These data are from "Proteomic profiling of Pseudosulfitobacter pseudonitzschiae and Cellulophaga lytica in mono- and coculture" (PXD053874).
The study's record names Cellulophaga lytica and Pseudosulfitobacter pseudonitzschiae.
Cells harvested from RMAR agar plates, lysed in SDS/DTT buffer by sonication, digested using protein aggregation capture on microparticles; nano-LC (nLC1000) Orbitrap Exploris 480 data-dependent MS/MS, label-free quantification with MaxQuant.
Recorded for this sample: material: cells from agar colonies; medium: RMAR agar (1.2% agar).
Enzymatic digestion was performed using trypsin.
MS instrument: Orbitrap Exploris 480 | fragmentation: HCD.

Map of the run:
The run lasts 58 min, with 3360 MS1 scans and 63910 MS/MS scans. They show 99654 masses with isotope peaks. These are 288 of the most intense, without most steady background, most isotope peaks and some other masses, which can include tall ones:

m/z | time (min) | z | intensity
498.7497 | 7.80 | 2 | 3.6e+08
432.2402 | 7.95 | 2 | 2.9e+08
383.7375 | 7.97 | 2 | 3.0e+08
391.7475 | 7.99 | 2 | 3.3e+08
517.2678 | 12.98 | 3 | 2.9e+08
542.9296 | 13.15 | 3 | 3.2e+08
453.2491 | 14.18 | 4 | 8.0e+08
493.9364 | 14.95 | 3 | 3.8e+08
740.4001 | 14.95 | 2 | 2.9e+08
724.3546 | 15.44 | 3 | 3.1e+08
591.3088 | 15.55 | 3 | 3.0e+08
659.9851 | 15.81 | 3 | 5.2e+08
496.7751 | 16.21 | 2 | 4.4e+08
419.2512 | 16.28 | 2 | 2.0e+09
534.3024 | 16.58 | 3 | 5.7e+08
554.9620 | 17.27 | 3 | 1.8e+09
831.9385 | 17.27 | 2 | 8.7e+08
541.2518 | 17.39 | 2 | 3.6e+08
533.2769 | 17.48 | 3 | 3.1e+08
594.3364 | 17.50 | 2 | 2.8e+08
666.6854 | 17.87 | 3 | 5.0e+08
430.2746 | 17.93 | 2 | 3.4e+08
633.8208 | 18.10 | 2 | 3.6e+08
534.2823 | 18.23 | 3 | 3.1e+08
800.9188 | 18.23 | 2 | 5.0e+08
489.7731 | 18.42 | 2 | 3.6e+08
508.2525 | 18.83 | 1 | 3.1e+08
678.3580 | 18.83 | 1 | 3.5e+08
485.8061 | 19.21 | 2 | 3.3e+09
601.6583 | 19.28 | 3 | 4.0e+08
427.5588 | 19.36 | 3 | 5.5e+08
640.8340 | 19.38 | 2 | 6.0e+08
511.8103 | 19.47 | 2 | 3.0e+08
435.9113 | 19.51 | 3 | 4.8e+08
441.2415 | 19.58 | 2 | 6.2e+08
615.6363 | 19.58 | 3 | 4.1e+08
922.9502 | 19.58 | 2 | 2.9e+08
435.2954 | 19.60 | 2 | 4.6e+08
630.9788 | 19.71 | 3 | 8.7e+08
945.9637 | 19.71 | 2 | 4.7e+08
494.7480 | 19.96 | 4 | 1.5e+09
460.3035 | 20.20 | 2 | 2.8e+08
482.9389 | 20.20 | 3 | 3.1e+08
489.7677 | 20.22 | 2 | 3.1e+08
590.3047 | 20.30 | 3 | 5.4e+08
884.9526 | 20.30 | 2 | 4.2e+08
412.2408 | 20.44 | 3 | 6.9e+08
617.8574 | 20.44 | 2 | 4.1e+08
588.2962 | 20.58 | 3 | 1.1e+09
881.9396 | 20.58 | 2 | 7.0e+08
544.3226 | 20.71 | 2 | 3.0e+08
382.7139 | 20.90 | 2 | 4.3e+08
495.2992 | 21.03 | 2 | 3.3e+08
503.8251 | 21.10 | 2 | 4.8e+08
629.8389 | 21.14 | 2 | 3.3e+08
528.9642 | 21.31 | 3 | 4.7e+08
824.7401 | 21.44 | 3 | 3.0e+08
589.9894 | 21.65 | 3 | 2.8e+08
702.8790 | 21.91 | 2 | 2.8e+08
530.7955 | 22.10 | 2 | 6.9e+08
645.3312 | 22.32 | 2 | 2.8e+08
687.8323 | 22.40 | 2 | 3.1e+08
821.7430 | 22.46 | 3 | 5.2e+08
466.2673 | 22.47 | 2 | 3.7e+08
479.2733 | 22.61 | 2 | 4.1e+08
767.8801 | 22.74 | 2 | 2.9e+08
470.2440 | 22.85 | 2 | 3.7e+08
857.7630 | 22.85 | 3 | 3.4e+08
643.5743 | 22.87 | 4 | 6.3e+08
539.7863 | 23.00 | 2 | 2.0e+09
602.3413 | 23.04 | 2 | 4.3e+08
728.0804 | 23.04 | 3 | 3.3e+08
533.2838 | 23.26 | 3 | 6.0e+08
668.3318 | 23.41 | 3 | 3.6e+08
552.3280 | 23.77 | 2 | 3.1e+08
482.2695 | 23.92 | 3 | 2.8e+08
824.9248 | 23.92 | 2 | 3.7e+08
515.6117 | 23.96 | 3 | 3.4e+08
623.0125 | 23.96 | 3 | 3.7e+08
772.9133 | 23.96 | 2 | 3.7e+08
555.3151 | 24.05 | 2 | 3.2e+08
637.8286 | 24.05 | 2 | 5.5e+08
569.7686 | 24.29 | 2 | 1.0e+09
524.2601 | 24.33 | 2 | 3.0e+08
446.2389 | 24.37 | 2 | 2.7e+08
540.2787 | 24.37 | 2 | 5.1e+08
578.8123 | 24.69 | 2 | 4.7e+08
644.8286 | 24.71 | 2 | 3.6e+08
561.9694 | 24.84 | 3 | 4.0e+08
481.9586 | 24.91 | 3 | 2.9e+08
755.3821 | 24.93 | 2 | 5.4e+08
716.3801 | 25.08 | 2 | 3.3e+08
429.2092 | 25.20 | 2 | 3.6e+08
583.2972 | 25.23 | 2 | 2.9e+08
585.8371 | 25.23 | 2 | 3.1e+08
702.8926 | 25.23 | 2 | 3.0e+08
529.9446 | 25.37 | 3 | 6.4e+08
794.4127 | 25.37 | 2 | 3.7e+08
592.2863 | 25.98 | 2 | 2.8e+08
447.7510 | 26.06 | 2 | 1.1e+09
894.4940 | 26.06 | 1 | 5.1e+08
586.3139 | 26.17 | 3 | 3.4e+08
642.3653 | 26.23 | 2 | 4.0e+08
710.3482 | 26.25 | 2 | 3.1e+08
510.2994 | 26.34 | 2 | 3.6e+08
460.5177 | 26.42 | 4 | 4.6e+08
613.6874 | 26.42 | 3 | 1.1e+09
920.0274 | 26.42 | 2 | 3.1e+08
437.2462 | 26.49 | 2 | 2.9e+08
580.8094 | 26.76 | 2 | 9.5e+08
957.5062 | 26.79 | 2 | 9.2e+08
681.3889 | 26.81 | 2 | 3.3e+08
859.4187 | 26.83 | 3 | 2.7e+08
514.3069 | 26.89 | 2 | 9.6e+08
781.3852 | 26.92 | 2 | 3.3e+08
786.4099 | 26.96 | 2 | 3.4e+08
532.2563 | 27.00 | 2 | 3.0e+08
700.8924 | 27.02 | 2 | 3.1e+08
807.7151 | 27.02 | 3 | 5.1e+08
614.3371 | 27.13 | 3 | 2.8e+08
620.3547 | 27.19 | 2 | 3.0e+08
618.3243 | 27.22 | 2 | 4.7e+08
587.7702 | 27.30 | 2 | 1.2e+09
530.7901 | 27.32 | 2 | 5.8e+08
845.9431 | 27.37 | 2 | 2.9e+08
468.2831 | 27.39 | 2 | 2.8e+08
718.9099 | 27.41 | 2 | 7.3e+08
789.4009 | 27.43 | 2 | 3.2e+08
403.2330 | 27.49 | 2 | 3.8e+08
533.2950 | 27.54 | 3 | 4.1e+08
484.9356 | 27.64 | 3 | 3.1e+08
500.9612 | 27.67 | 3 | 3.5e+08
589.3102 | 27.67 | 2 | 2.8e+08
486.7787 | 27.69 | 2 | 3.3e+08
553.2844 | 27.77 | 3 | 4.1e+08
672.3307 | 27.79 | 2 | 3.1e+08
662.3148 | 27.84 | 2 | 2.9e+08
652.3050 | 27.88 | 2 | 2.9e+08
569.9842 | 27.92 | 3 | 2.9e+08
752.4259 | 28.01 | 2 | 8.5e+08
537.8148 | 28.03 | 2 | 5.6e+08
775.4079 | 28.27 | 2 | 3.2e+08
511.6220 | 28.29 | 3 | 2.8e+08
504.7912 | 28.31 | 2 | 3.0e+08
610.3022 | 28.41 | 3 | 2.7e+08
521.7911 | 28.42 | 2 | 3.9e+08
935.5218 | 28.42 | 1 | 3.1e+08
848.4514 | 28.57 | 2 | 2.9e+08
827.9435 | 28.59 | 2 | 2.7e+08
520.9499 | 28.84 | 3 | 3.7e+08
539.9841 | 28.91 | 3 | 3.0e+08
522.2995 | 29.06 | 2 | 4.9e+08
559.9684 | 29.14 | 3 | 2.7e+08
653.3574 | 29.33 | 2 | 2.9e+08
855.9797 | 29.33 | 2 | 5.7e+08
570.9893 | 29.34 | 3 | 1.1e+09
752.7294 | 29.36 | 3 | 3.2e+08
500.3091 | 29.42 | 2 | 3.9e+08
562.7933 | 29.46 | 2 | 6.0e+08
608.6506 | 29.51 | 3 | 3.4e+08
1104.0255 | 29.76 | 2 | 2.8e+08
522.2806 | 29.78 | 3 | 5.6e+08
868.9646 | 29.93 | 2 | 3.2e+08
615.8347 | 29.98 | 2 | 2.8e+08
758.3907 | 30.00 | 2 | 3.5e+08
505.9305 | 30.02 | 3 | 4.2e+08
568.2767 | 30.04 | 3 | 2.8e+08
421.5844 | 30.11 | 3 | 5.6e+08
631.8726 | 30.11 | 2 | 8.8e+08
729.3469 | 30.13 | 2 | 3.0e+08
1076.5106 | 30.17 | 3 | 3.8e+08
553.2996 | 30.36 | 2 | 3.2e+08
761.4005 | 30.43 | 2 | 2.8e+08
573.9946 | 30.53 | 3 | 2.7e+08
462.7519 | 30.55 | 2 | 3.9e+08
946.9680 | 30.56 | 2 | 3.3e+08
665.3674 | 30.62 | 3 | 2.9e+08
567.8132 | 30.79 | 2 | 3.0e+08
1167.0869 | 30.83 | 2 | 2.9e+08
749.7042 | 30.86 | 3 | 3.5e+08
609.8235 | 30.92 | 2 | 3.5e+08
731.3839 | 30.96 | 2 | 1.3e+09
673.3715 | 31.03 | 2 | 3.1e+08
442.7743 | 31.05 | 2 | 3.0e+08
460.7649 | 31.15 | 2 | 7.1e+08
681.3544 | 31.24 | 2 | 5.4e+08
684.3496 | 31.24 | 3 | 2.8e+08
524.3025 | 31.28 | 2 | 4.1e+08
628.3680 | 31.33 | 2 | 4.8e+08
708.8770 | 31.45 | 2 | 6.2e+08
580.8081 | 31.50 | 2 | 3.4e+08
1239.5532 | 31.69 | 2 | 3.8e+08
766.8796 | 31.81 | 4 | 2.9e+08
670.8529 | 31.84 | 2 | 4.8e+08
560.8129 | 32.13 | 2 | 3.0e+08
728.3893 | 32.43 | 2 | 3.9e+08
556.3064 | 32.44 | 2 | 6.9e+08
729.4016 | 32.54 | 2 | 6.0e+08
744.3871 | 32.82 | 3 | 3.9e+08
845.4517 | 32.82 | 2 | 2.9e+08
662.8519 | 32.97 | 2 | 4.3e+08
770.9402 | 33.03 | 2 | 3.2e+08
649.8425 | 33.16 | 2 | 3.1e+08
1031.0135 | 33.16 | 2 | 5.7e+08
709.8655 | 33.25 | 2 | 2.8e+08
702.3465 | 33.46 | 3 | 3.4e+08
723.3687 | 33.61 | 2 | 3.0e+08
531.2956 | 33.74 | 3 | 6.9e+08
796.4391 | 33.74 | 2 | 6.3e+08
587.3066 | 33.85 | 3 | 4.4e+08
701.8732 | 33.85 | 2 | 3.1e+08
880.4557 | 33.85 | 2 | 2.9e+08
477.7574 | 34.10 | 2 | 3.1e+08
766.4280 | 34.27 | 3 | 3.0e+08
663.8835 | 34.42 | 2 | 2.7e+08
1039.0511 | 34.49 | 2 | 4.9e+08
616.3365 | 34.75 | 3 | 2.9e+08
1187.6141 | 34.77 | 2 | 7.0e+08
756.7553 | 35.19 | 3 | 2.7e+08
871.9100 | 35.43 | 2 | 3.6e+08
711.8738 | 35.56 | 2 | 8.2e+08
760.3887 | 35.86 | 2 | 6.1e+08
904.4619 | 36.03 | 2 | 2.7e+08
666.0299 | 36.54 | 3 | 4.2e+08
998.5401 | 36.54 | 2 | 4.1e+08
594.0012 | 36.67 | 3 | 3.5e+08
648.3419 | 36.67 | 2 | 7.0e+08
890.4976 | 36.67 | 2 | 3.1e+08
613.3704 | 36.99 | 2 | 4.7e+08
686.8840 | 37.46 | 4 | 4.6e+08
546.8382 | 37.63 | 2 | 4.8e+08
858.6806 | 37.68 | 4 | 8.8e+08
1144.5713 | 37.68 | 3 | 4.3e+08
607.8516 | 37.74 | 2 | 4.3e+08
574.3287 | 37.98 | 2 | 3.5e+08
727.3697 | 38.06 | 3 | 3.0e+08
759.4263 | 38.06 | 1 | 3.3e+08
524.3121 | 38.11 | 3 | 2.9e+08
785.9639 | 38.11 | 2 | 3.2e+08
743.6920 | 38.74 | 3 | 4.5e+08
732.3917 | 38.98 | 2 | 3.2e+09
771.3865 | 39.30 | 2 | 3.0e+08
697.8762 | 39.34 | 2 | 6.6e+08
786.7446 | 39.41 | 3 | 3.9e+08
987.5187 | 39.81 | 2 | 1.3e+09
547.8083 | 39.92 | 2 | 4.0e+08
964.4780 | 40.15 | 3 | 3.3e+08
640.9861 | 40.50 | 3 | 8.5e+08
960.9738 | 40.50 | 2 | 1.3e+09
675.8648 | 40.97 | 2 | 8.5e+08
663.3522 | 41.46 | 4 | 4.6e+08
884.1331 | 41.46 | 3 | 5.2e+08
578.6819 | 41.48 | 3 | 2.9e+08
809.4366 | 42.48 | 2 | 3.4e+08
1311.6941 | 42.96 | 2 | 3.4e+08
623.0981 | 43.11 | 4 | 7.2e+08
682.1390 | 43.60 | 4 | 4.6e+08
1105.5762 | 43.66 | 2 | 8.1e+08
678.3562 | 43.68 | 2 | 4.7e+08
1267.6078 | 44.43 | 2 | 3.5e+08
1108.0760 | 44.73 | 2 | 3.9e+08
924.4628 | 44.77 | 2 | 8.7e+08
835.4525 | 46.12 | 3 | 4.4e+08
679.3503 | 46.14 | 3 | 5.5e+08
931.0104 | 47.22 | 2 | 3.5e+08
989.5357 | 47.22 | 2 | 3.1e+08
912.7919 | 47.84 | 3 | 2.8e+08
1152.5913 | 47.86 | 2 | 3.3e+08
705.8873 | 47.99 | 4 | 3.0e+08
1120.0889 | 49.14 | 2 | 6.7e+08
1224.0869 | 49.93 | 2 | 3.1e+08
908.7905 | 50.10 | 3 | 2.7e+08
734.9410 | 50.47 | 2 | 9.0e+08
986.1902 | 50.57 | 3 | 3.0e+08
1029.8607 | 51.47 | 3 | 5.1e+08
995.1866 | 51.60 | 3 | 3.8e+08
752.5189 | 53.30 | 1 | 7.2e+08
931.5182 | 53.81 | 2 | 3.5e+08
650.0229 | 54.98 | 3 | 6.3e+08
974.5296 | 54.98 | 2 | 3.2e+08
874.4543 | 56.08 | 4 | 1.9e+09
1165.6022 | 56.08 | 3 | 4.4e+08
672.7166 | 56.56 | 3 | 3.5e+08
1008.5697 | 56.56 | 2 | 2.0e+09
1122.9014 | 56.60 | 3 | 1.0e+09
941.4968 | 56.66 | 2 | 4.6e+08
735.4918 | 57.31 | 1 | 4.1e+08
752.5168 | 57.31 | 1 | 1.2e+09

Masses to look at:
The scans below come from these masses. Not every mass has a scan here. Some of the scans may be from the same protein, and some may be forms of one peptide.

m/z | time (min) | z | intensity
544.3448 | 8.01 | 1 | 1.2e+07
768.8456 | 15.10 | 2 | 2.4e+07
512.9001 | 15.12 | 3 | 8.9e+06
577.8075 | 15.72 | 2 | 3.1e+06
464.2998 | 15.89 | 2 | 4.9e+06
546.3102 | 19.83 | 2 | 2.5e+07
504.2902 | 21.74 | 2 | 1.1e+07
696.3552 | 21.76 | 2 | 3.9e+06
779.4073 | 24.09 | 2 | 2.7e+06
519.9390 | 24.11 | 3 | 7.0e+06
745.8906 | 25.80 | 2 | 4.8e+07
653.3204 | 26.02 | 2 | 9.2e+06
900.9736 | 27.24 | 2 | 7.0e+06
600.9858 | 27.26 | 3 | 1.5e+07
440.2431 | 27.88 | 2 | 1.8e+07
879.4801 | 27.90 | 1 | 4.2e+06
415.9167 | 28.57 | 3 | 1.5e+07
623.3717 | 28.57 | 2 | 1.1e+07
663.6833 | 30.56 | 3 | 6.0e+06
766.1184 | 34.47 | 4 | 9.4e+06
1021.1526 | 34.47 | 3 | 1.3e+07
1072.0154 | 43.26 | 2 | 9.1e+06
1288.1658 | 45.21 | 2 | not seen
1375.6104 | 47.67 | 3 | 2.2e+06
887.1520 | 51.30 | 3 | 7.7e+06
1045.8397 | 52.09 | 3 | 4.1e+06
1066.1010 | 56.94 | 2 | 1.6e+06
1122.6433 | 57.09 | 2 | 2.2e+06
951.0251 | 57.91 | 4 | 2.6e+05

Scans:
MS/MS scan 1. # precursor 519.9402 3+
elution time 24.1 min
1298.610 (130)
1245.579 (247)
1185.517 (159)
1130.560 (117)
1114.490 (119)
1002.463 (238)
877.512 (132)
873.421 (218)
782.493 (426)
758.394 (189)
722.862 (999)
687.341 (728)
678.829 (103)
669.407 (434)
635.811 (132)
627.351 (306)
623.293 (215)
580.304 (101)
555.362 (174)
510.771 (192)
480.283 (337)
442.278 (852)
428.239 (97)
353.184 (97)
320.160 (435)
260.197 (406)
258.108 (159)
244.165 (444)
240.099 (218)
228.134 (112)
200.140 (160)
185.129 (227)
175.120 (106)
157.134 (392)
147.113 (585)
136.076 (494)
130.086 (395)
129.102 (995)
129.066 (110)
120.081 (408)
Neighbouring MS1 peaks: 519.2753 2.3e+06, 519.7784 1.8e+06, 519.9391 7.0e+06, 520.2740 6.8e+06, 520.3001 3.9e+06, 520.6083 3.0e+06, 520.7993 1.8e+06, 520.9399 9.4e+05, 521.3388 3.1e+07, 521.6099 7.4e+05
Sequence: IAKDKEDMFGYIK (near certain, 99%)
Fragment ions:
120.081  imm. F
129.102  y1-H2O
130.086  y1-NH3
136.076  imm. Y
147.113  y1
157.134  a2
185.129  b2
200.140  internal AK
260.197  y2
480.283  y4
623.293  y10(2+)
627.351  y5
678.829  y11-NH3(2+)
687.341  y11(2+)
722.862  y12(2+)
758.394  y6
873.421  y7
1002.463  y8
1130.560  y9
1245.579  y10
1298.610  b11
Probably mixed in: EQLNIPVAR/2 at m/z 520.30, with y1 175.120, b2 258.108, y4 442.278, y5 555.362, y6 669.407, y7 782.493

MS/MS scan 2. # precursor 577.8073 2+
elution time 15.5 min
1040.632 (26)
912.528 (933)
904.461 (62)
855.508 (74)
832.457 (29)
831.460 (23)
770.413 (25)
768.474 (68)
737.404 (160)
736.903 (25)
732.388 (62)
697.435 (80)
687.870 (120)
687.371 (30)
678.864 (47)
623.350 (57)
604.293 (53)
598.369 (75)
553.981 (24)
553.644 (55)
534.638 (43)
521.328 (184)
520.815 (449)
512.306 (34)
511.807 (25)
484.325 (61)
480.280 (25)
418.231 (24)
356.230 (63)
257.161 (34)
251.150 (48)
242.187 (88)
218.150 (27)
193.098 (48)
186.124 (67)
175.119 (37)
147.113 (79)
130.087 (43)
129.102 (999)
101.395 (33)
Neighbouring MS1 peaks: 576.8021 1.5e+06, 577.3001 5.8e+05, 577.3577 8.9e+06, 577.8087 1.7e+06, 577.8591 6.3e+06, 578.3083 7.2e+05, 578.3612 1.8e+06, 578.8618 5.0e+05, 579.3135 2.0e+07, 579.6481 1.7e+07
Sequence: LHDVEVDVTK (toss-up, 60%)
Fragment ions:
129.102  y1-H2O
130.087  y1-NH3
147.113  y1
251.150  b2
904.461  y8
Probably mixed in: IKGSAVNPVLR/2 at m/z 577.36, with y1 175.119, b2 242.187, y4 484.325, y5 598.369, y6 697.435, y7 768.474, y8 855.508, y9 912.528

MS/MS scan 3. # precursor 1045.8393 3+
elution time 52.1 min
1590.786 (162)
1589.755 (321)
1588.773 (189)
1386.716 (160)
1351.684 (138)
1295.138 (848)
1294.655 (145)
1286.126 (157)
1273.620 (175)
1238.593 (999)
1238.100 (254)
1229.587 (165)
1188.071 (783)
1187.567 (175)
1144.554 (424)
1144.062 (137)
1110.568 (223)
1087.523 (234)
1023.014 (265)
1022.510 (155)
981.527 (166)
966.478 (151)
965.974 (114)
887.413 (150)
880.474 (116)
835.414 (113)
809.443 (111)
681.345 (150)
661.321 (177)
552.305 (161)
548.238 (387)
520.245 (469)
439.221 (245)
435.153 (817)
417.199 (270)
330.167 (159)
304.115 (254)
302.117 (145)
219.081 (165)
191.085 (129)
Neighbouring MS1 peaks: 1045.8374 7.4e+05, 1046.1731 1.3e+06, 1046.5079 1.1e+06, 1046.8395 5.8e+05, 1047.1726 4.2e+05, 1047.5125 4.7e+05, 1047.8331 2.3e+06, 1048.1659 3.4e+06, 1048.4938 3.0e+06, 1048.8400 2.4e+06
Sequence: MSTDILTSNELDNISDLYETAKELYEK (near certain, 99%)
Fragment ions:
191.085  a2
219.081  b2
302.117  b3-H2O
304.115  internal STD
330.167  internal TDI
417.199  internal STDI
435.153  b4
439.221  y3
520.245  a5
548.238  b5
552.305  y4
661.321  b6
681.345  y5
809.443  y6
880.474  y7
965.974  y16(2+)
966.478  y16(2+) 13C
981.527  y8
1022.510  y17(2+)
1023.014  y17(2+) 13C
1110.568  y9
1144.062  y19(2+)
1187.567  y20(2+)
1229.587  y21-NH3(2+)
1238.100  y21(2+)
1273.620  y10
1286.126  y22-NH3(2+)
1294.655  y22(2+)
1386.716  y11
1588.773  y13

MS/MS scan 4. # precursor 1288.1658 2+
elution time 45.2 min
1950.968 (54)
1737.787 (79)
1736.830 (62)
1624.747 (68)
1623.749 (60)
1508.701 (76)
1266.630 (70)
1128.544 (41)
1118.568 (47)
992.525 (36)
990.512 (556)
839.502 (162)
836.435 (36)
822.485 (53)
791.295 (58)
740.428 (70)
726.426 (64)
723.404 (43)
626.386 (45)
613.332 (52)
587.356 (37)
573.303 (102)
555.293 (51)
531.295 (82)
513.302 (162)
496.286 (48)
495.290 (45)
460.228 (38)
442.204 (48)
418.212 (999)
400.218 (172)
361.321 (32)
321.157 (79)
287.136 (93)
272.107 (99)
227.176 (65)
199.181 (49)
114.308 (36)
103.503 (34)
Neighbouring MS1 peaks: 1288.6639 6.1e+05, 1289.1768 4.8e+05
Sequence: LISQAINVLDENFQPGGFTIPC[+71.0371]K (very likely, 90%)
Fragment ions:
199.181  a2
227.176  b2
272.107  internal PC[+71.0371]
287.136  internal SQA
321.157  y2
400.218  internal ISQA
418.212  y3
495.290  b5-H2O
513.302  b5
531.295  y4
573.303  internal PGGFTI
626.386  b6
723.404  b7-NH3
740.428  b7
836.435  y7
839.502  b8
990.512  y9
1118.568  y10
1508.701  y13
1623.749  y14
1624.747  y14 13C
1736.830  y15

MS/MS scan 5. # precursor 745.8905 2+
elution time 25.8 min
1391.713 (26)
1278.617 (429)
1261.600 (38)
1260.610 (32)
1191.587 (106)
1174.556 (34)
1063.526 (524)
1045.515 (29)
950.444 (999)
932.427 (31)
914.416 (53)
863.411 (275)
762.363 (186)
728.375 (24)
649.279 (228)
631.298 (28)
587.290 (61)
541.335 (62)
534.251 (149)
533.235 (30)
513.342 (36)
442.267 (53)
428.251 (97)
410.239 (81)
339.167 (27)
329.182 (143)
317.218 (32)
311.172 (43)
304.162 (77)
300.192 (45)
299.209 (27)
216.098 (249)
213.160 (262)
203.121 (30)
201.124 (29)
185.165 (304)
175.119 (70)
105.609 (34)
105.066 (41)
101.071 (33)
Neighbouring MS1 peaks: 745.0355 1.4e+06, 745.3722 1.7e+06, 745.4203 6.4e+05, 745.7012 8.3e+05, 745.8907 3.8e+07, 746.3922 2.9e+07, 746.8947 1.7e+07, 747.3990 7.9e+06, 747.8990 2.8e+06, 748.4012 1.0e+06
Sequence: VLSQLSTIDTEER (near certain, 99%)
Fragment ions:
101.071  imm. Q
175.119  y1
185.165  a2
201.124  internal LS
213.160  b2
216.098  internal SQ
300.192  b3
304.162  y2
311.172  internal LSQ-H2O
329.182  internal LSQ
410.239  b4-H2O
428.251  b4
442.267  internal LSQL
513.342  a5
534.251  y4
541.335  b5
587.290  y10-H2O(2+)
631.298  y11-NH3(2+)
649.279  y5
762.363  y6
863.411  y7
932.427  y8-H2O
950.444  y8
1045.515  y9-H2O
1063.526  y9
1174.556  y10-NH3
1191.587  y10
1260.610  y11-H2O
1261.600  y11-NH3
1278.617  y11
1391.713  y12

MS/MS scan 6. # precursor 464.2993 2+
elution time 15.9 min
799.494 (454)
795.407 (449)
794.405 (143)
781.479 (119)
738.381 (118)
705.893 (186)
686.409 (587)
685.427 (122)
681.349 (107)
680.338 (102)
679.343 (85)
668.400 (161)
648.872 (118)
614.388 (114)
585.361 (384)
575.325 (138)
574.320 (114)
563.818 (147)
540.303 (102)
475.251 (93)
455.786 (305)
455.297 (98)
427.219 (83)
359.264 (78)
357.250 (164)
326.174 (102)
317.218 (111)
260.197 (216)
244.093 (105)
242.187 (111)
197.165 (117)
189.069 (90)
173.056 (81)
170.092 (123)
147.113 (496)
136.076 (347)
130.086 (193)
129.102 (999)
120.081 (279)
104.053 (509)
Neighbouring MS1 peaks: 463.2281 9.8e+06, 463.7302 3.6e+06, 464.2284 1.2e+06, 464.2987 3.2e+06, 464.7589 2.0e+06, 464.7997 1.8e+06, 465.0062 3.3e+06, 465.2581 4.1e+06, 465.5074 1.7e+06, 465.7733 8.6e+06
Sequence: KLTPEVLK (near certain, 99%)
Fragment ions:
129.102  y1-H2O
130.086  y1-NH3
147.113  y1
242.187  b2
260.197  y2
326.174  internal PEV
359.264  y3
427.219  internal TPEV
455.297  p-H2O(2+)
455.786  p-NH3(2+)
585.361  y5
668.400  b6
686.409  y6
781.479  b7
799.494  y7

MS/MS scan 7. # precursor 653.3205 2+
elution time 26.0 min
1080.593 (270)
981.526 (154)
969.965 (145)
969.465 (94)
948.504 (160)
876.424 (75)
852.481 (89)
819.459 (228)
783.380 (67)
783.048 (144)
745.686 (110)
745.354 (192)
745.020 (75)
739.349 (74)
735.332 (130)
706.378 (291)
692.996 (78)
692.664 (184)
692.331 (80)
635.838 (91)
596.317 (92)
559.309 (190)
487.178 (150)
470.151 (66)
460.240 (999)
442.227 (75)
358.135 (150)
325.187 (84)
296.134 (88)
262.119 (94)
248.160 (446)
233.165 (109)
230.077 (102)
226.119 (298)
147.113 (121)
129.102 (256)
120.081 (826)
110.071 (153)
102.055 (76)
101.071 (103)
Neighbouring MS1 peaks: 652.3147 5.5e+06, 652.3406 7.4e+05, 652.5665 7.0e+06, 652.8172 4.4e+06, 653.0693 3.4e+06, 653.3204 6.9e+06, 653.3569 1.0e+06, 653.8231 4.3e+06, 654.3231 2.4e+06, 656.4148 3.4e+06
Sequence: NDQELFVPDTK (near certain, 99%)
Fragment ions:
101.071  imm. Q
102.055  imm. E
120.081  imm. F
129.102  y1-H2O
147.113  y1
230.077  b2
248.160  y2
358.135  b3
442.227  y4-H2O
460.240  y4
470.151  b4-NH3
487.178  b4
559.309  y5
706.378  y6
819.459  y7
948.504  y8

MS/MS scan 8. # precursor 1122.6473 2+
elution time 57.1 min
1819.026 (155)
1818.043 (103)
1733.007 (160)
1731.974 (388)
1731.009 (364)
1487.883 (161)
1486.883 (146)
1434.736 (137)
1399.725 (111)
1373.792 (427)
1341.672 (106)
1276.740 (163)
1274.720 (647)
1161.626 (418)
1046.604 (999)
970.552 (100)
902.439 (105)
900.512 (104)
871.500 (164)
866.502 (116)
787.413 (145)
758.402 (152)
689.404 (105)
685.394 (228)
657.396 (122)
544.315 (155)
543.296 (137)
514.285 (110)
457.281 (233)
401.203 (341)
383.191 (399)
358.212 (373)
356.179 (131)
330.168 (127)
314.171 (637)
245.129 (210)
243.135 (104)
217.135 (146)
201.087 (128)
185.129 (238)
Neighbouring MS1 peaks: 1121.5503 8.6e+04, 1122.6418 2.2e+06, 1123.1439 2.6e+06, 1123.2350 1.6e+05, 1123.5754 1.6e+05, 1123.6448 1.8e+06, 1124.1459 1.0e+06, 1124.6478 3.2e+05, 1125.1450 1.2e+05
Sequence: IAELSPFLVIDPLFNAMLIK (near certain, 99%)
Fragment ions:
185.129  b2
201.087  internal AE
217.135  internal PF-CO
243.135  internal EL
245.129  internal PF
314.171  b3
330.168  internal ELS
358.212  internal PFL
401.203  internal AELS
457.281  internal PFLV
514.285  b5
543.296  internal PLFNA
685.394  internal PFLVID
689.404  y6
758.402  b7
871.500  b8
900.512  y16-H2O(2+)
970.552  b9
1046.604  y9
1161.626  y10
1274.720  y11
1373.792  y12
1486.883  y13
1487.883  y13 13C
1731.009  y15
1818.043  y16

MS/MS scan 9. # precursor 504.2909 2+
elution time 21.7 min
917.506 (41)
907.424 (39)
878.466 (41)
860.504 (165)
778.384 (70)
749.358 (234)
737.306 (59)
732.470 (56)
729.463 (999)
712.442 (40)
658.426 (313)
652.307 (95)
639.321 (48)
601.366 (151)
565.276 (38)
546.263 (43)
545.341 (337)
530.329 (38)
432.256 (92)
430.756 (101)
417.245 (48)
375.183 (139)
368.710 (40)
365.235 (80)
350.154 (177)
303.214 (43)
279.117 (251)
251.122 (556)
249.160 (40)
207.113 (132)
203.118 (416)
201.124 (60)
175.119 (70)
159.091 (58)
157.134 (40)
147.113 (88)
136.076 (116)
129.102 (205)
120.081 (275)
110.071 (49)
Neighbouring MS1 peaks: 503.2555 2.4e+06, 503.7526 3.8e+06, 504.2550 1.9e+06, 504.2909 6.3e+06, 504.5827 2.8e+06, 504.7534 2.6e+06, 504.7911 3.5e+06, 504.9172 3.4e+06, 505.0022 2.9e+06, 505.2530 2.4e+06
Sequence: FMAIIERK (near certain, 99%)
Fragment ions:
120.081  imm. F
129.102  y1-H2O
147.113  y1
251.122  a2
279.117  b2
303.214  y2
350.154  b3
365.235  y6(2+)
430.756  y7(2+)
432.256  y3
545.341  y4
658.426  y5
712.442  y6-NH3
729.463  y6
860.504  y7

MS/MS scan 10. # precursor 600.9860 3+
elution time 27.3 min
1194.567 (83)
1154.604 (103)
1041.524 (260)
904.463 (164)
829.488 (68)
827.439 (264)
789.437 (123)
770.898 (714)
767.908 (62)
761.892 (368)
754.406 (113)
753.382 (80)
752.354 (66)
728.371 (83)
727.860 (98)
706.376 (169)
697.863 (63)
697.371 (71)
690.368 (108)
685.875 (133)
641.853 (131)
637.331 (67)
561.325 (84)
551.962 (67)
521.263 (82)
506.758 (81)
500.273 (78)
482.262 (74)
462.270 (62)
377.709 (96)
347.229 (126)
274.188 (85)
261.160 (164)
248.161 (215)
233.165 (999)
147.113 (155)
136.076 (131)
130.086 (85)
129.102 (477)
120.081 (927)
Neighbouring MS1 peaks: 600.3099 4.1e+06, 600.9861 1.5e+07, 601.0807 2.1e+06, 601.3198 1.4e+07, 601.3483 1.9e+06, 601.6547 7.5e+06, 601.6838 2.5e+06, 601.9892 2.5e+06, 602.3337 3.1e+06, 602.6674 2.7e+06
Sequence: FIEEKLHDVEVDVTK (near certain, 99%)
Fragment ions:
120.081  imm. F
129.102  y1-H2O
130.086  y1-NH3
147.113  y1
233.165  a2
248.161  y2
261.160  b2
347.229  y3
500.273  internal IEEK
506.758  b8(2+)
521.263  y9(2+)
551.962  y14(3+)
561.325  y5
641.853  y11(2+)
690.368  y6
697.371  y12-H2O(2+)
697.863  y12-NH3(2+)
706.376  y12(2+)
727.860  b12(2+)
761.892  y13-H2O(2+)
770.898  y13(2+)
789.437  y7
827.439  y14(2+)
904.463  y8
1041.524  y9
1154.604  y10

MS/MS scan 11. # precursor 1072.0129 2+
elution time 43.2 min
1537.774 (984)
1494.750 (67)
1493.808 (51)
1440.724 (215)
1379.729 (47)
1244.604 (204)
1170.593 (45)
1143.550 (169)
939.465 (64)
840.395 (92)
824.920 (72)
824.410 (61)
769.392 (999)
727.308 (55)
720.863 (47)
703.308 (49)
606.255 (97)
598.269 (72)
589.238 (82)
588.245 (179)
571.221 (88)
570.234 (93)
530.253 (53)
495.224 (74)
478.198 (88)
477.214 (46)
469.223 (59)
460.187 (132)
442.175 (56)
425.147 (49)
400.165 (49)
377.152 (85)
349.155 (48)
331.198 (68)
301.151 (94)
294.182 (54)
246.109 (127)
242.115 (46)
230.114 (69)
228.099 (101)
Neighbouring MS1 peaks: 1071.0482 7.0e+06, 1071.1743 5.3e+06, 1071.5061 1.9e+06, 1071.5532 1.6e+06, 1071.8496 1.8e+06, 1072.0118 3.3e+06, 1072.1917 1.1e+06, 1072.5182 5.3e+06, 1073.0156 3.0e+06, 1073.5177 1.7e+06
Sequence: STGMTQPPVTGFVLEEMYR (near certain, 99%)
Fragment ions:
228.099  b3-H2O
230.114  internal TQ
246.109  b3
294.182  internal PPV
349.155  a4
377.152  b4
460.187  b5-H2O
469.223  y3
478.198  b5
588.245  b6-H2O
598.269  y4
606.255  b6
703.308  b7
720.863  y12(2+)
727.308  y5
769.392  y13(2+)
824.410  y14-H2O(2+)
840.395  y6
939.465  y7
1143.550  y9
1244.604  y10
1440.724  y12
1537.774  y13

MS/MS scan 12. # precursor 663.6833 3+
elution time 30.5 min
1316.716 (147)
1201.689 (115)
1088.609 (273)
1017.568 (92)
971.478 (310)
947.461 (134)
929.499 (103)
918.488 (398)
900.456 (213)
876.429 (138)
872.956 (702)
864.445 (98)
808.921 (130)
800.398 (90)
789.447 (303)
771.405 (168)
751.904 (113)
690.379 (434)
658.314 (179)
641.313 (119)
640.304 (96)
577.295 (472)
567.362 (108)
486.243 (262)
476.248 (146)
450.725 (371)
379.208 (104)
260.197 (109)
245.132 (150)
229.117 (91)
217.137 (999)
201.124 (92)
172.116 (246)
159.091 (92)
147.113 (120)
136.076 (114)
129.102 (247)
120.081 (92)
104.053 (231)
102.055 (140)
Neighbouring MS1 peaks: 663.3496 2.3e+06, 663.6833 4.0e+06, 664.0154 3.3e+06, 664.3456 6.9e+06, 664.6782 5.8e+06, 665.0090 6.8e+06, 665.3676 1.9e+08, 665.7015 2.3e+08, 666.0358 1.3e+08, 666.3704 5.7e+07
Sequence: NAKNETIEAVEVLTNNTK selected as M+1 (near certain, 99%)
Fragment ions:
102.055  imm. E
129.102  y1-H2O
147.113  y1
201.124  internal VE-CO
229.117  internal VE
450.725  b8(2+)
476.248  y4
486.243  b9(2+)
577.295  y5
640.304  b6-H2O
641.313  b12-NH3(2+)
658.314  b6
690.379  y6
771.405  b7
789.447  y7
900.456  b8
918.488  y8
971.478  b9
1017.568  y9
1088.609  y10

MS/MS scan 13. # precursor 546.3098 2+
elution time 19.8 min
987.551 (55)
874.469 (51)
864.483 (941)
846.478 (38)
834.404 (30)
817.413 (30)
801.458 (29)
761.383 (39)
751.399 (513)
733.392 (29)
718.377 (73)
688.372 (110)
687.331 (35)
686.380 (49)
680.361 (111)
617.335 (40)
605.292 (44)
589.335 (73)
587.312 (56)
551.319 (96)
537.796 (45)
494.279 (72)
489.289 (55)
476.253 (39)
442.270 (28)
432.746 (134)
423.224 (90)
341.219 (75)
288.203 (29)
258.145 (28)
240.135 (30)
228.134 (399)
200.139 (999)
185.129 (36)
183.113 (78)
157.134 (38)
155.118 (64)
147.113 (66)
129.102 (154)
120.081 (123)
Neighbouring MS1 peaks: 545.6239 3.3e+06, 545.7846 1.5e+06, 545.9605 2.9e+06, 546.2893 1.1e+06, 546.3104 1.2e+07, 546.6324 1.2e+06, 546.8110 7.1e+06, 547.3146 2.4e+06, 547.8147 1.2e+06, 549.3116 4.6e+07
Sequence: NIIAEKFEK (near certain, 99%)
Fragment ions:
120.081  imm. F
129.102  y1-H2O
147.113  y1
157.134  internal IA-CO
185.129  internal IA
200.139  a2
228.134  b2
258.145  y2-H2O
341.219  b3
423.224  y3
432.746  y7(2+)
476.253  internal AEKF
489.289  y8(2+)
537.796  p-NH3(2+)
551.319  y4
680.361  y5
733.392  y6-H2O
751.399  y6
846.478  y7-H2O
864.483  y7

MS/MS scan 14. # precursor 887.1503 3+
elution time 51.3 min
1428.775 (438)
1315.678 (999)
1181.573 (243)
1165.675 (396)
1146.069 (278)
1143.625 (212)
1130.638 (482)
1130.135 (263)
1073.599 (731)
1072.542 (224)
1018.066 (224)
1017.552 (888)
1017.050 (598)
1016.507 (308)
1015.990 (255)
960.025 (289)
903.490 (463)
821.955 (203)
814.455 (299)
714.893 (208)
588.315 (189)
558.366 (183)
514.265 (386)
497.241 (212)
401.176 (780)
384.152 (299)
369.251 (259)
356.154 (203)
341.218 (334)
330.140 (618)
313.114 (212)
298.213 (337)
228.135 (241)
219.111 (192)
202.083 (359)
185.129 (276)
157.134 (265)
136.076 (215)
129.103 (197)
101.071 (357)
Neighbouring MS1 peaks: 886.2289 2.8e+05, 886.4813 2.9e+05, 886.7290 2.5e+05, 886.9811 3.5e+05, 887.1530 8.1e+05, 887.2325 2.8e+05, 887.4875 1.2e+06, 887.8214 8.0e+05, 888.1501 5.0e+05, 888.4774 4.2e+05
Sequence: SNQALINLYTLIGDNDDKIAQLVK (near certain, 99%)
Fragment ions:
101.071  imm. Q
129.103  y1-H2O
136.076  imm. Y
157.134  internal AL-CO
185.129  internal AL
202.083  b2
228.135  internal IN
298.213  internal ALI
313.114  b3-NH3
330.140  b3
341.218  internal LIN
384.152  b4-NH3
401.176  b4
497.241  b5-NH3
514.265  b5
558.366  y5
714.893  y13(2+)
821.955  y15(2+)
903.490  y16(2+)
960.025  y17(2+)
1017.050  y18(2+)
1017.552  b9
1073.599  y19(2+)
1130.135  y20(2+)
1130.638  y20(2+) 13C
1143.625  y10
1315.678  y12
1428.775  y13

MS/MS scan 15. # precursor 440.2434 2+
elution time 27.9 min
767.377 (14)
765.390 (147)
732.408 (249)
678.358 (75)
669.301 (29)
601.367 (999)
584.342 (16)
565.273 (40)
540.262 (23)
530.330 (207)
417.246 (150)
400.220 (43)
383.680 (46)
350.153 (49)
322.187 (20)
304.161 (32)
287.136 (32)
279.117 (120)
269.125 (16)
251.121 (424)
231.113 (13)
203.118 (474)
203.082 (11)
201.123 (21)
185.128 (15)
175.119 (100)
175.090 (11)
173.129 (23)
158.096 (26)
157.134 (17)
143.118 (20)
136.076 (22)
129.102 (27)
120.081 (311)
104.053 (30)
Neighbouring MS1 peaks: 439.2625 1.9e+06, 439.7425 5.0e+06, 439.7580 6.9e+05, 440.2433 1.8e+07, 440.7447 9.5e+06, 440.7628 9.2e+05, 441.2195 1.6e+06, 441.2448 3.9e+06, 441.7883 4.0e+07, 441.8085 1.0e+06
Compared with scan 9, the neutral mass is about 128.10 Da lighter. Recurring here: scan 9's b2 and b3. Shifted by that mass: scan 9's y2 to 175.119 (y1 here), y3 to 304.161 (y2 here), y4 to 417.246 (y3 here), y5 to 530.330 (y4 here), y6 to 601.367 (y5 here).
Sequence: FMAIIER (near certain, 99%)
Fragment ions:
104.053  imm. M
120.081  imm. F
157.134  internal AI-CO
175.119  y1
185.128  internal AI
251.121  a2
279.117  b2
287.136  y2-NH3
304.161  y2
350.153  b3
400.220  y3-NH3
417.246  y3
530.330  y4
584.342  y5-NH3
601.367  y5
732.408  y6

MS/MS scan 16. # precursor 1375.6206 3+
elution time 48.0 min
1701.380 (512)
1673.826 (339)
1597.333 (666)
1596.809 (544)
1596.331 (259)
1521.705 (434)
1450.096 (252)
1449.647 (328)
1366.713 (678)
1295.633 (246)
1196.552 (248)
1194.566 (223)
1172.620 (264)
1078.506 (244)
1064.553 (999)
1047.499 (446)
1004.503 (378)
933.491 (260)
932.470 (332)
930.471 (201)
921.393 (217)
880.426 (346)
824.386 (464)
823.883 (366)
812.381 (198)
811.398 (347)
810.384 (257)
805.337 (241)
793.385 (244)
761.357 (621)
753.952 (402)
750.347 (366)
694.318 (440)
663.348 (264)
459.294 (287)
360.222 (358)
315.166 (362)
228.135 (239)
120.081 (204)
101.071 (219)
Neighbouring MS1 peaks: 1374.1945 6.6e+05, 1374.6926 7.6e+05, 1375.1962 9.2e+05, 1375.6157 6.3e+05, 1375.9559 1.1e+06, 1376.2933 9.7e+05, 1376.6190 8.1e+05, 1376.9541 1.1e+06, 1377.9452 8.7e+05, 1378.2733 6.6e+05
Sequence: unassigned

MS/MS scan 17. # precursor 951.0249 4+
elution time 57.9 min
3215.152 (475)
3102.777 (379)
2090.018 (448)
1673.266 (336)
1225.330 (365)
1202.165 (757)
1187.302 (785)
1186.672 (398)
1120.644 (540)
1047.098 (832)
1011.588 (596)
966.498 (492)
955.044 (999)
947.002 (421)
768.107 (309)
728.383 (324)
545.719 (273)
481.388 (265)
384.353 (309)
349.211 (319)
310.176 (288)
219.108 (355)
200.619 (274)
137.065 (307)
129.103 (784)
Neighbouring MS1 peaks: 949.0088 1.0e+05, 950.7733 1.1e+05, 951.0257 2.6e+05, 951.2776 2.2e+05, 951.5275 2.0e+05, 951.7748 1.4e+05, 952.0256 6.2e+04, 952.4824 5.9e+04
Sequence: no confident match

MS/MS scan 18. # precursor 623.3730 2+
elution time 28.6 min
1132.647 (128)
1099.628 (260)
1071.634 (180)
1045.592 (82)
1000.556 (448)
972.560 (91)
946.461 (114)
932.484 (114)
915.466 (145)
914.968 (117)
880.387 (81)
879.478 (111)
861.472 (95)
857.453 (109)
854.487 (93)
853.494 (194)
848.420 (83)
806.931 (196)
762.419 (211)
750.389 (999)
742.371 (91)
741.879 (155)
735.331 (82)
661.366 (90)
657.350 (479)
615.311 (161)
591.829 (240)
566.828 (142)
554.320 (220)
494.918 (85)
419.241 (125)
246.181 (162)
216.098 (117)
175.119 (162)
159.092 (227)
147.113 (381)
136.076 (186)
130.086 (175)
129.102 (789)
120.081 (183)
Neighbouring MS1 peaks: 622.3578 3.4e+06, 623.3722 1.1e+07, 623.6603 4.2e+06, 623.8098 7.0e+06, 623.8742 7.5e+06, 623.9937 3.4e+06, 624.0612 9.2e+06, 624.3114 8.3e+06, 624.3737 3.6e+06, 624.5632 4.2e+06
Sequence: IGLNDRLAFVK (very likely, 90%)
Fragment ions:
120.081  imm. F
129.102  y1-H2O
130.086  y1-NH3
147.113  y1
246.181  y2
566.828  y10(2+)
853.494  b8
972.560  a9
1000.556  b9
1071.634  a10
1099.628  b10
1132.647  y10

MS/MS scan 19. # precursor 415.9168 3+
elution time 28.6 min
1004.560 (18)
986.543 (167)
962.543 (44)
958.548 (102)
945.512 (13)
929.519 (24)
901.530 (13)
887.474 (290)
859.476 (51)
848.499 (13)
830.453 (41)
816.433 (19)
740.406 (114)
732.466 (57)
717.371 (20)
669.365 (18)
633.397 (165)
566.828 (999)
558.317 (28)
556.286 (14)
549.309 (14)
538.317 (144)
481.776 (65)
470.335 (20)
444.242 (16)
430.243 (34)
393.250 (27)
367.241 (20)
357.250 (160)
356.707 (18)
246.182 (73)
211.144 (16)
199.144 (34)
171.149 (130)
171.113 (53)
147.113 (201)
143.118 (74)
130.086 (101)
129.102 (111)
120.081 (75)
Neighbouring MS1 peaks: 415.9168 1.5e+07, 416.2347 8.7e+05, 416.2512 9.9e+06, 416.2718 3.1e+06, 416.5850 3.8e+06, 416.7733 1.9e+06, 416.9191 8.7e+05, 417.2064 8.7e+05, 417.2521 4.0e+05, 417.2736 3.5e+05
Same neutral mass as scan 18, in a different charge state and at about the same time. Recurring here: that scan's y1, y2 and y10(2+).
Sequence: IGLNDRLAFVK (near certain, 99%)
Fragment ions:
120.081  imm. F
129.102  y1-H2O
130.086  y1-NH3
143.118  a2
147.113  y1
171.113  b2
246.182  y2
367.241  y6(2+)
393.250  y3
481.776  y8(2+)
538.317  y9(2+)
558.317  y10-NH3(2+)
566.828  y10(2+)
669.365  b6
848.499  y7
945.512  y8-NH3
962.543  y8

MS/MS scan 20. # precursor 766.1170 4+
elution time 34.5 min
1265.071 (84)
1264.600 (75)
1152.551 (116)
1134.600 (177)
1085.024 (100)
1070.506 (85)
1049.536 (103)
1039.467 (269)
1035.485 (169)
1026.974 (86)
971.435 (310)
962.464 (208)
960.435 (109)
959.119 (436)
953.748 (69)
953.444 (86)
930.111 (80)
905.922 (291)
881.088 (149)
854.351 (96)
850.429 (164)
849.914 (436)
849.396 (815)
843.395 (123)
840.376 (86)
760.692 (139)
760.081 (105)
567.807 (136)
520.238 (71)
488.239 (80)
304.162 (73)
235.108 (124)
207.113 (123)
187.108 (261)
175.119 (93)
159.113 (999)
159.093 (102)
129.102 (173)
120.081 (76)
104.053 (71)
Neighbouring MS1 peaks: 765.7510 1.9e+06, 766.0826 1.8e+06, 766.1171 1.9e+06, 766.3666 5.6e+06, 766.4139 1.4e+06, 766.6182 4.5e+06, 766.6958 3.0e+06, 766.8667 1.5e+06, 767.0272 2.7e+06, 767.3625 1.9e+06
Sequence: SVSFINNMVKPDYNNWIGKEEYEER (near certain, 99%)
Fragment ions:
104.053  imm. M
120.081  imm. F
159.093  imm. W
159.113  a2
175.119  y1
187.108  b2
207.113  internal SF-CO
235.108  internal SF
304.162  y2
520.238  y8(2+)
843.395  y20(3+)
854.351  y6
881.088  y21(3+)
930.111  y22(3+)
959.119  y23(3+)
971.435  y15(2+)
1026.974  y16-NH3(2+)
1035.485  y16(2+)
1039.467  y8
1085.024  y17(2+)
1152.551  y9
1264.600  y20(2+)

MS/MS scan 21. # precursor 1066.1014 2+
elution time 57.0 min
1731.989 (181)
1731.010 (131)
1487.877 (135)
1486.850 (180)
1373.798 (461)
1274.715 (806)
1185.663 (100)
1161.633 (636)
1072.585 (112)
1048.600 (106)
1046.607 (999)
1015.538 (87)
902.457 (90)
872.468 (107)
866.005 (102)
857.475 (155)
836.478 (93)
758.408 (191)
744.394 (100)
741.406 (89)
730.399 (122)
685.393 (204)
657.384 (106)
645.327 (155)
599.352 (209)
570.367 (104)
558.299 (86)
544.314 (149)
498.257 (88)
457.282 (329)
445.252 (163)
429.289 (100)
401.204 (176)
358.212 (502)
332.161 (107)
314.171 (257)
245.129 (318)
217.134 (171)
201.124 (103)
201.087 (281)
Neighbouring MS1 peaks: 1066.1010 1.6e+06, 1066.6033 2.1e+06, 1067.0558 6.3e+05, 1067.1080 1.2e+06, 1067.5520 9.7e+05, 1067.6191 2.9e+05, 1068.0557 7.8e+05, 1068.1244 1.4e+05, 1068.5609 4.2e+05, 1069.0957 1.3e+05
Against scan 8, this peptide measures about 113.09 Da lighter. Recurring here: that scan's y9, y10, y11, y12, y13 and y15. Shifted by that mass: scan 8's b5 to 401.204 (b4 here), b8 to 758.408 (b7 here), b9 to 857.475 (b8 here).
Sequence: AELSPFLVIDPLFNAMLIK (near certain, 99%)
Fragment ions:
201.087  b2
201.124  internal LS
217.134  internal PF-CO
245.129  internal PF
314.171  b3
332.161  internal SPF
358.212  internal PFL
401.204  b4
457.282  internal PFLV
498.257  b5
570.367  internal PFLVI
645.327  b6
685.393  internal PFLVID
758.408  b7
836.478  y7
857.475  b8
866.005  y15(2+)
1046.607  y9
1161.633  y10
1274.715  y11
1373.798  y12
1486.850  y13
1731.010  y15

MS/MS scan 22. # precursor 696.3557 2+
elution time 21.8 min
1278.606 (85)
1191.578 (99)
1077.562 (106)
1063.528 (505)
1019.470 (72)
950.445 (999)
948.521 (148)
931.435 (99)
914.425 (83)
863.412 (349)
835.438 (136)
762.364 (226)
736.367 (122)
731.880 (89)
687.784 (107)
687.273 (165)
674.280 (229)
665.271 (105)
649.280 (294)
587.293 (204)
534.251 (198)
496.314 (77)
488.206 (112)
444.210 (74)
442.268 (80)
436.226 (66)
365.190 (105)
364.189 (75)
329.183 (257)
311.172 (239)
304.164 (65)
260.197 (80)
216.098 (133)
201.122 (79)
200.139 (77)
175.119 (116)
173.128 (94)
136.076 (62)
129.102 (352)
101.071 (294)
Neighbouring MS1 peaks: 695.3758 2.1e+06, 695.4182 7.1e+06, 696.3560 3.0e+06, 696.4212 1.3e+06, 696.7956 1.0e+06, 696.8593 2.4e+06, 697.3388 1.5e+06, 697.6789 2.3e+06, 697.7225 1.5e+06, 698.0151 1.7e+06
Against scan 5, this peptide measures about 99.07 Da lighter. Shared peaks include scan 5's y4, y5, y6, y7, y8, y9, y10 and y11. Shifted by that mass: that scan's b3 to 201.122 (b2 here), b4 to 329.183 (b3 here), b5 to 442.268 (b4 here).
Sequence: LSQLSTIDTEER (near certain, 99%)
Fragment ions:
101.071  imm. Q
173.128  a2
175.119  y1
201.122  b2
216.098  internal SQ
304.164  y2
311.172  b3-H2O
329.183  b3
442.268  b4
534.251  y4
587.293  y10-H2O(2+)
649.280  y5
762.364  y6
863.412  y7
950.445  y8
1063.528  y9
1191.578  y10
1278.606  y11

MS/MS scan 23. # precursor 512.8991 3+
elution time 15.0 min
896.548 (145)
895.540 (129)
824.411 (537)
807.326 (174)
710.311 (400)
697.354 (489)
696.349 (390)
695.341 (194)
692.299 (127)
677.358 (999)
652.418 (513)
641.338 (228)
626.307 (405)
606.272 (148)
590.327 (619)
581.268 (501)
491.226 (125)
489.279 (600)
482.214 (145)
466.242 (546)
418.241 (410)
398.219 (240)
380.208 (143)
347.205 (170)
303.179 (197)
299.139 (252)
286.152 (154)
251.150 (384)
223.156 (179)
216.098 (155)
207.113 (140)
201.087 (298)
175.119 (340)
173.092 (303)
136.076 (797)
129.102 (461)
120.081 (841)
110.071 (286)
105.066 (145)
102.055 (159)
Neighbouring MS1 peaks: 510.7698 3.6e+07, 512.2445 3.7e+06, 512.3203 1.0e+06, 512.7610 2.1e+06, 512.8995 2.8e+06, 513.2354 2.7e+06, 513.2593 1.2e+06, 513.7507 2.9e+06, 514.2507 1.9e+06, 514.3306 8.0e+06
Sequence: HLFNNSNEDYQR (near certain, 99%)
Fragment ions:
102.055  imm. E
110.071  imm. H
120.081  imm. F
136.076  imm. Y
175.119  y1
223.156  a2
251.150  b2
286.152  y2-NH3
303.179  y2
380.208  b3-H2O
398.219  b3
466.242  y3
581.268  y4
626.307  b5
692.299  y5-H2O
710.311  y5
807.326  y6-NH3

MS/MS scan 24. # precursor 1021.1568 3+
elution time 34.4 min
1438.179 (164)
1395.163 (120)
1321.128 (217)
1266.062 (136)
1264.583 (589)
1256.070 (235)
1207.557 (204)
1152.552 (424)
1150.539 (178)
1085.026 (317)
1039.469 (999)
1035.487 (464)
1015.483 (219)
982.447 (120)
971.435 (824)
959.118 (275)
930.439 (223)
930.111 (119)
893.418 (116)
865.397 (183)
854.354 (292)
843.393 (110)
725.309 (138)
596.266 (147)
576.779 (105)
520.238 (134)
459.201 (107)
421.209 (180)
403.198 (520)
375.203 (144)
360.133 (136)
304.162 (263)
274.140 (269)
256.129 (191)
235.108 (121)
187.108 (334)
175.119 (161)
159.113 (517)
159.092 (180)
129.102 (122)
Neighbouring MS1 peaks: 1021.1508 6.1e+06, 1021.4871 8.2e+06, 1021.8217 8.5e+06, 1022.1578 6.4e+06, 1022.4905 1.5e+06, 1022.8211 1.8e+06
The same neutral mass as scan 20, in a different charge state and at about the same time. Shared peaks include scan 20's y8(2+), y9, y15(2+), y16(2+), y17(2+), y20(2+), y22(3+) and y23(3+).
Sequence: SVSFINNMVKPDYNNWIGKEEYEER (near certain, 99%)
Fragment ions:
159.092  imm. W
159.113  a2
175.119  y1
187.108  b2
235.108  internal SF
256.129  b3-H2O
274.140  b3
304.162  y2
360.133  internal NNM
375.203  internal FIN
403.198  b4-H2O
421.209  b4
459.201  internal NNMV
520.238  y8(2+)
576.779  y9(2+)
596.266  y4
725.309  y5
854.354  y6
865.397  y13(2+)
893.418  b8
930.111  y22(3+)
930.439  y22(3+) 13C
959.118  y23(3+)
971.435  y15(2+)
982.447  y7
1015.483  p-NH3(3+)
1035.487  y16(2+)
1039.469  y8
1085.026  y17(2+)
1150.539  y18(2+)
1152.552  y9
1207.557  y19(2+)
1256.070  y20-NH3(2+)
1264.583  y20(2+)
1321.128  y21(2+)
1438.179  y23(2+)

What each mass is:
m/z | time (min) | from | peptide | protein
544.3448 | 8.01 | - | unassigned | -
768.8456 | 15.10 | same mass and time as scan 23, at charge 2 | HLFNNSNEDYQR | Uncharacterized protein (F0RG47)
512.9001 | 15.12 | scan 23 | HLFNNSNEDYQR | Uncharacterized protein (F0RG47)
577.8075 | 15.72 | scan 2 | LHDVEVDVTK (uncertain) | Uncharacterized protein (F0RG47), if the peptide is right
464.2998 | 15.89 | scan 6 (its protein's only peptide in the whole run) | KLTPEVLK | DNA primase (F0R9R7) (rests on one peptide)
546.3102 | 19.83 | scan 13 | NIIAEKFEK | Uncharacterized protein (F0RG47)
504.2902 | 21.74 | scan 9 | FMAIIERK | Uncharacterized protein (F0RG47)
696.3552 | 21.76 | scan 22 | LSQLSTIDTEER | Uncharacterized protein (F0RG47)
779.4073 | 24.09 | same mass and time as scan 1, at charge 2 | IAKDKEDMFGYIK | Glycoside hydrolase family 37 (F0RBS0)
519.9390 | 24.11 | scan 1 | IAKDKEDMFGYIK | Glycoside hydrolase family 37 (F0RBS0)
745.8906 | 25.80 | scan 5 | VLSQLSTIDTEER | Uncharacterized protein (F0RG47)
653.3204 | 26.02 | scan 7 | NDQELFVPDTK | Uncharacterized protein (F0RG47)
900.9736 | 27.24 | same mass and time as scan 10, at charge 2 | FIEEKLHDVEVDVTK | Uncharacterized protein (F0RG47)
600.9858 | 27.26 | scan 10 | FIEEKLHDVEVDVTK | Uncharacterized protein (F0RG47)
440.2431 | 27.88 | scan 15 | FMAIIER | Uncharacterized protein (F0RG47)
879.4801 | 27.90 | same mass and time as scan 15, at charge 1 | FMAIIER | Uncharacterized protein (F0RG47)
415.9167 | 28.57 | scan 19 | IGLNDRLAFVK | Uncharacterized protein (F0RG47)
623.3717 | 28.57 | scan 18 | IGLNDRLAFVK | Uncharacterized protein (F0RG47)
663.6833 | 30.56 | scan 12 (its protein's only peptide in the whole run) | NAKNETIEAVEVLTNNTK selected as M+1 | DNA primase (F0R9R7) (rests on one peptide)
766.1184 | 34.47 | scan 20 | SVSFINNMVKPDYNNWIGKEEYEER | Uncharacterized protein (F0RG47)
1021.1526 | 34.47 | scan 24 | SVSFINNMVKPDYNNWIGKEEYEER | Uncharacterized protein (F0RG47)
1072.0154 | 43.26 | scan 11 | STGMTQPPVTGFVLEEMYR | Glycoside hydrolase family 37 (F0RBS0)
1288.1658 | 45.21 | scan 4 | LISQAINVLDENFQPGGFTIPC[+71.0371]K | Glycoside hydrolase family 37 (F0RBS0)
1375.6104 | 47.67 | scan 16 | unassigned | -
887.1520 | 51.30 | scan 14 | SNQALINLYTLIGDNDDKIAQLVK | Glycoside hydrolase family 37 (F0RBS0)
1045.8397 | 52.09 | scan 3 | MSTDILTSNELDNISDLYETAKELYEK | Uncharacterized protein (F0RG47)
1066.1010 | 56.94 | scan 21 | AELSPFLVIDPLFNAMLIK | Glycoside hydrolase family 37 (F0RBS0)
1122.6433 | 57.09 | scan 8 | IAELSPFLVIDPLFNAMLIK | Glycoside hydrolase family 37 (F0RBS0)
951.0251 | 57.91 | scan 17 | unassigned | -

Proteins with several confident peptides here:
- Scans 1, 4, 8, 11, 14 and 21: 6 peptides of Glycoside hydrolase family 37 (Celly_0702, F0RBS0). These scans cover residues 18-40, 116-147 and 241-284 of its 446 residues.
- Scans 3, 5, 7, 9, 10, 13, 15, 18, 19, 20, 22, 23 and 24: 11 peptides of Uncharacterized protein (Celly_1185, F0RG47). These scans cover residues 12-38, 44-67, 126-136 and 155-223 of its 225 residues. Scan 2 may belong here too.
- Scans 6 and 12: 2 peptides of DNA primase (Celly_1575, F0R9R7). These scans cover residues 13-20 and 40-57 of its 100 residues.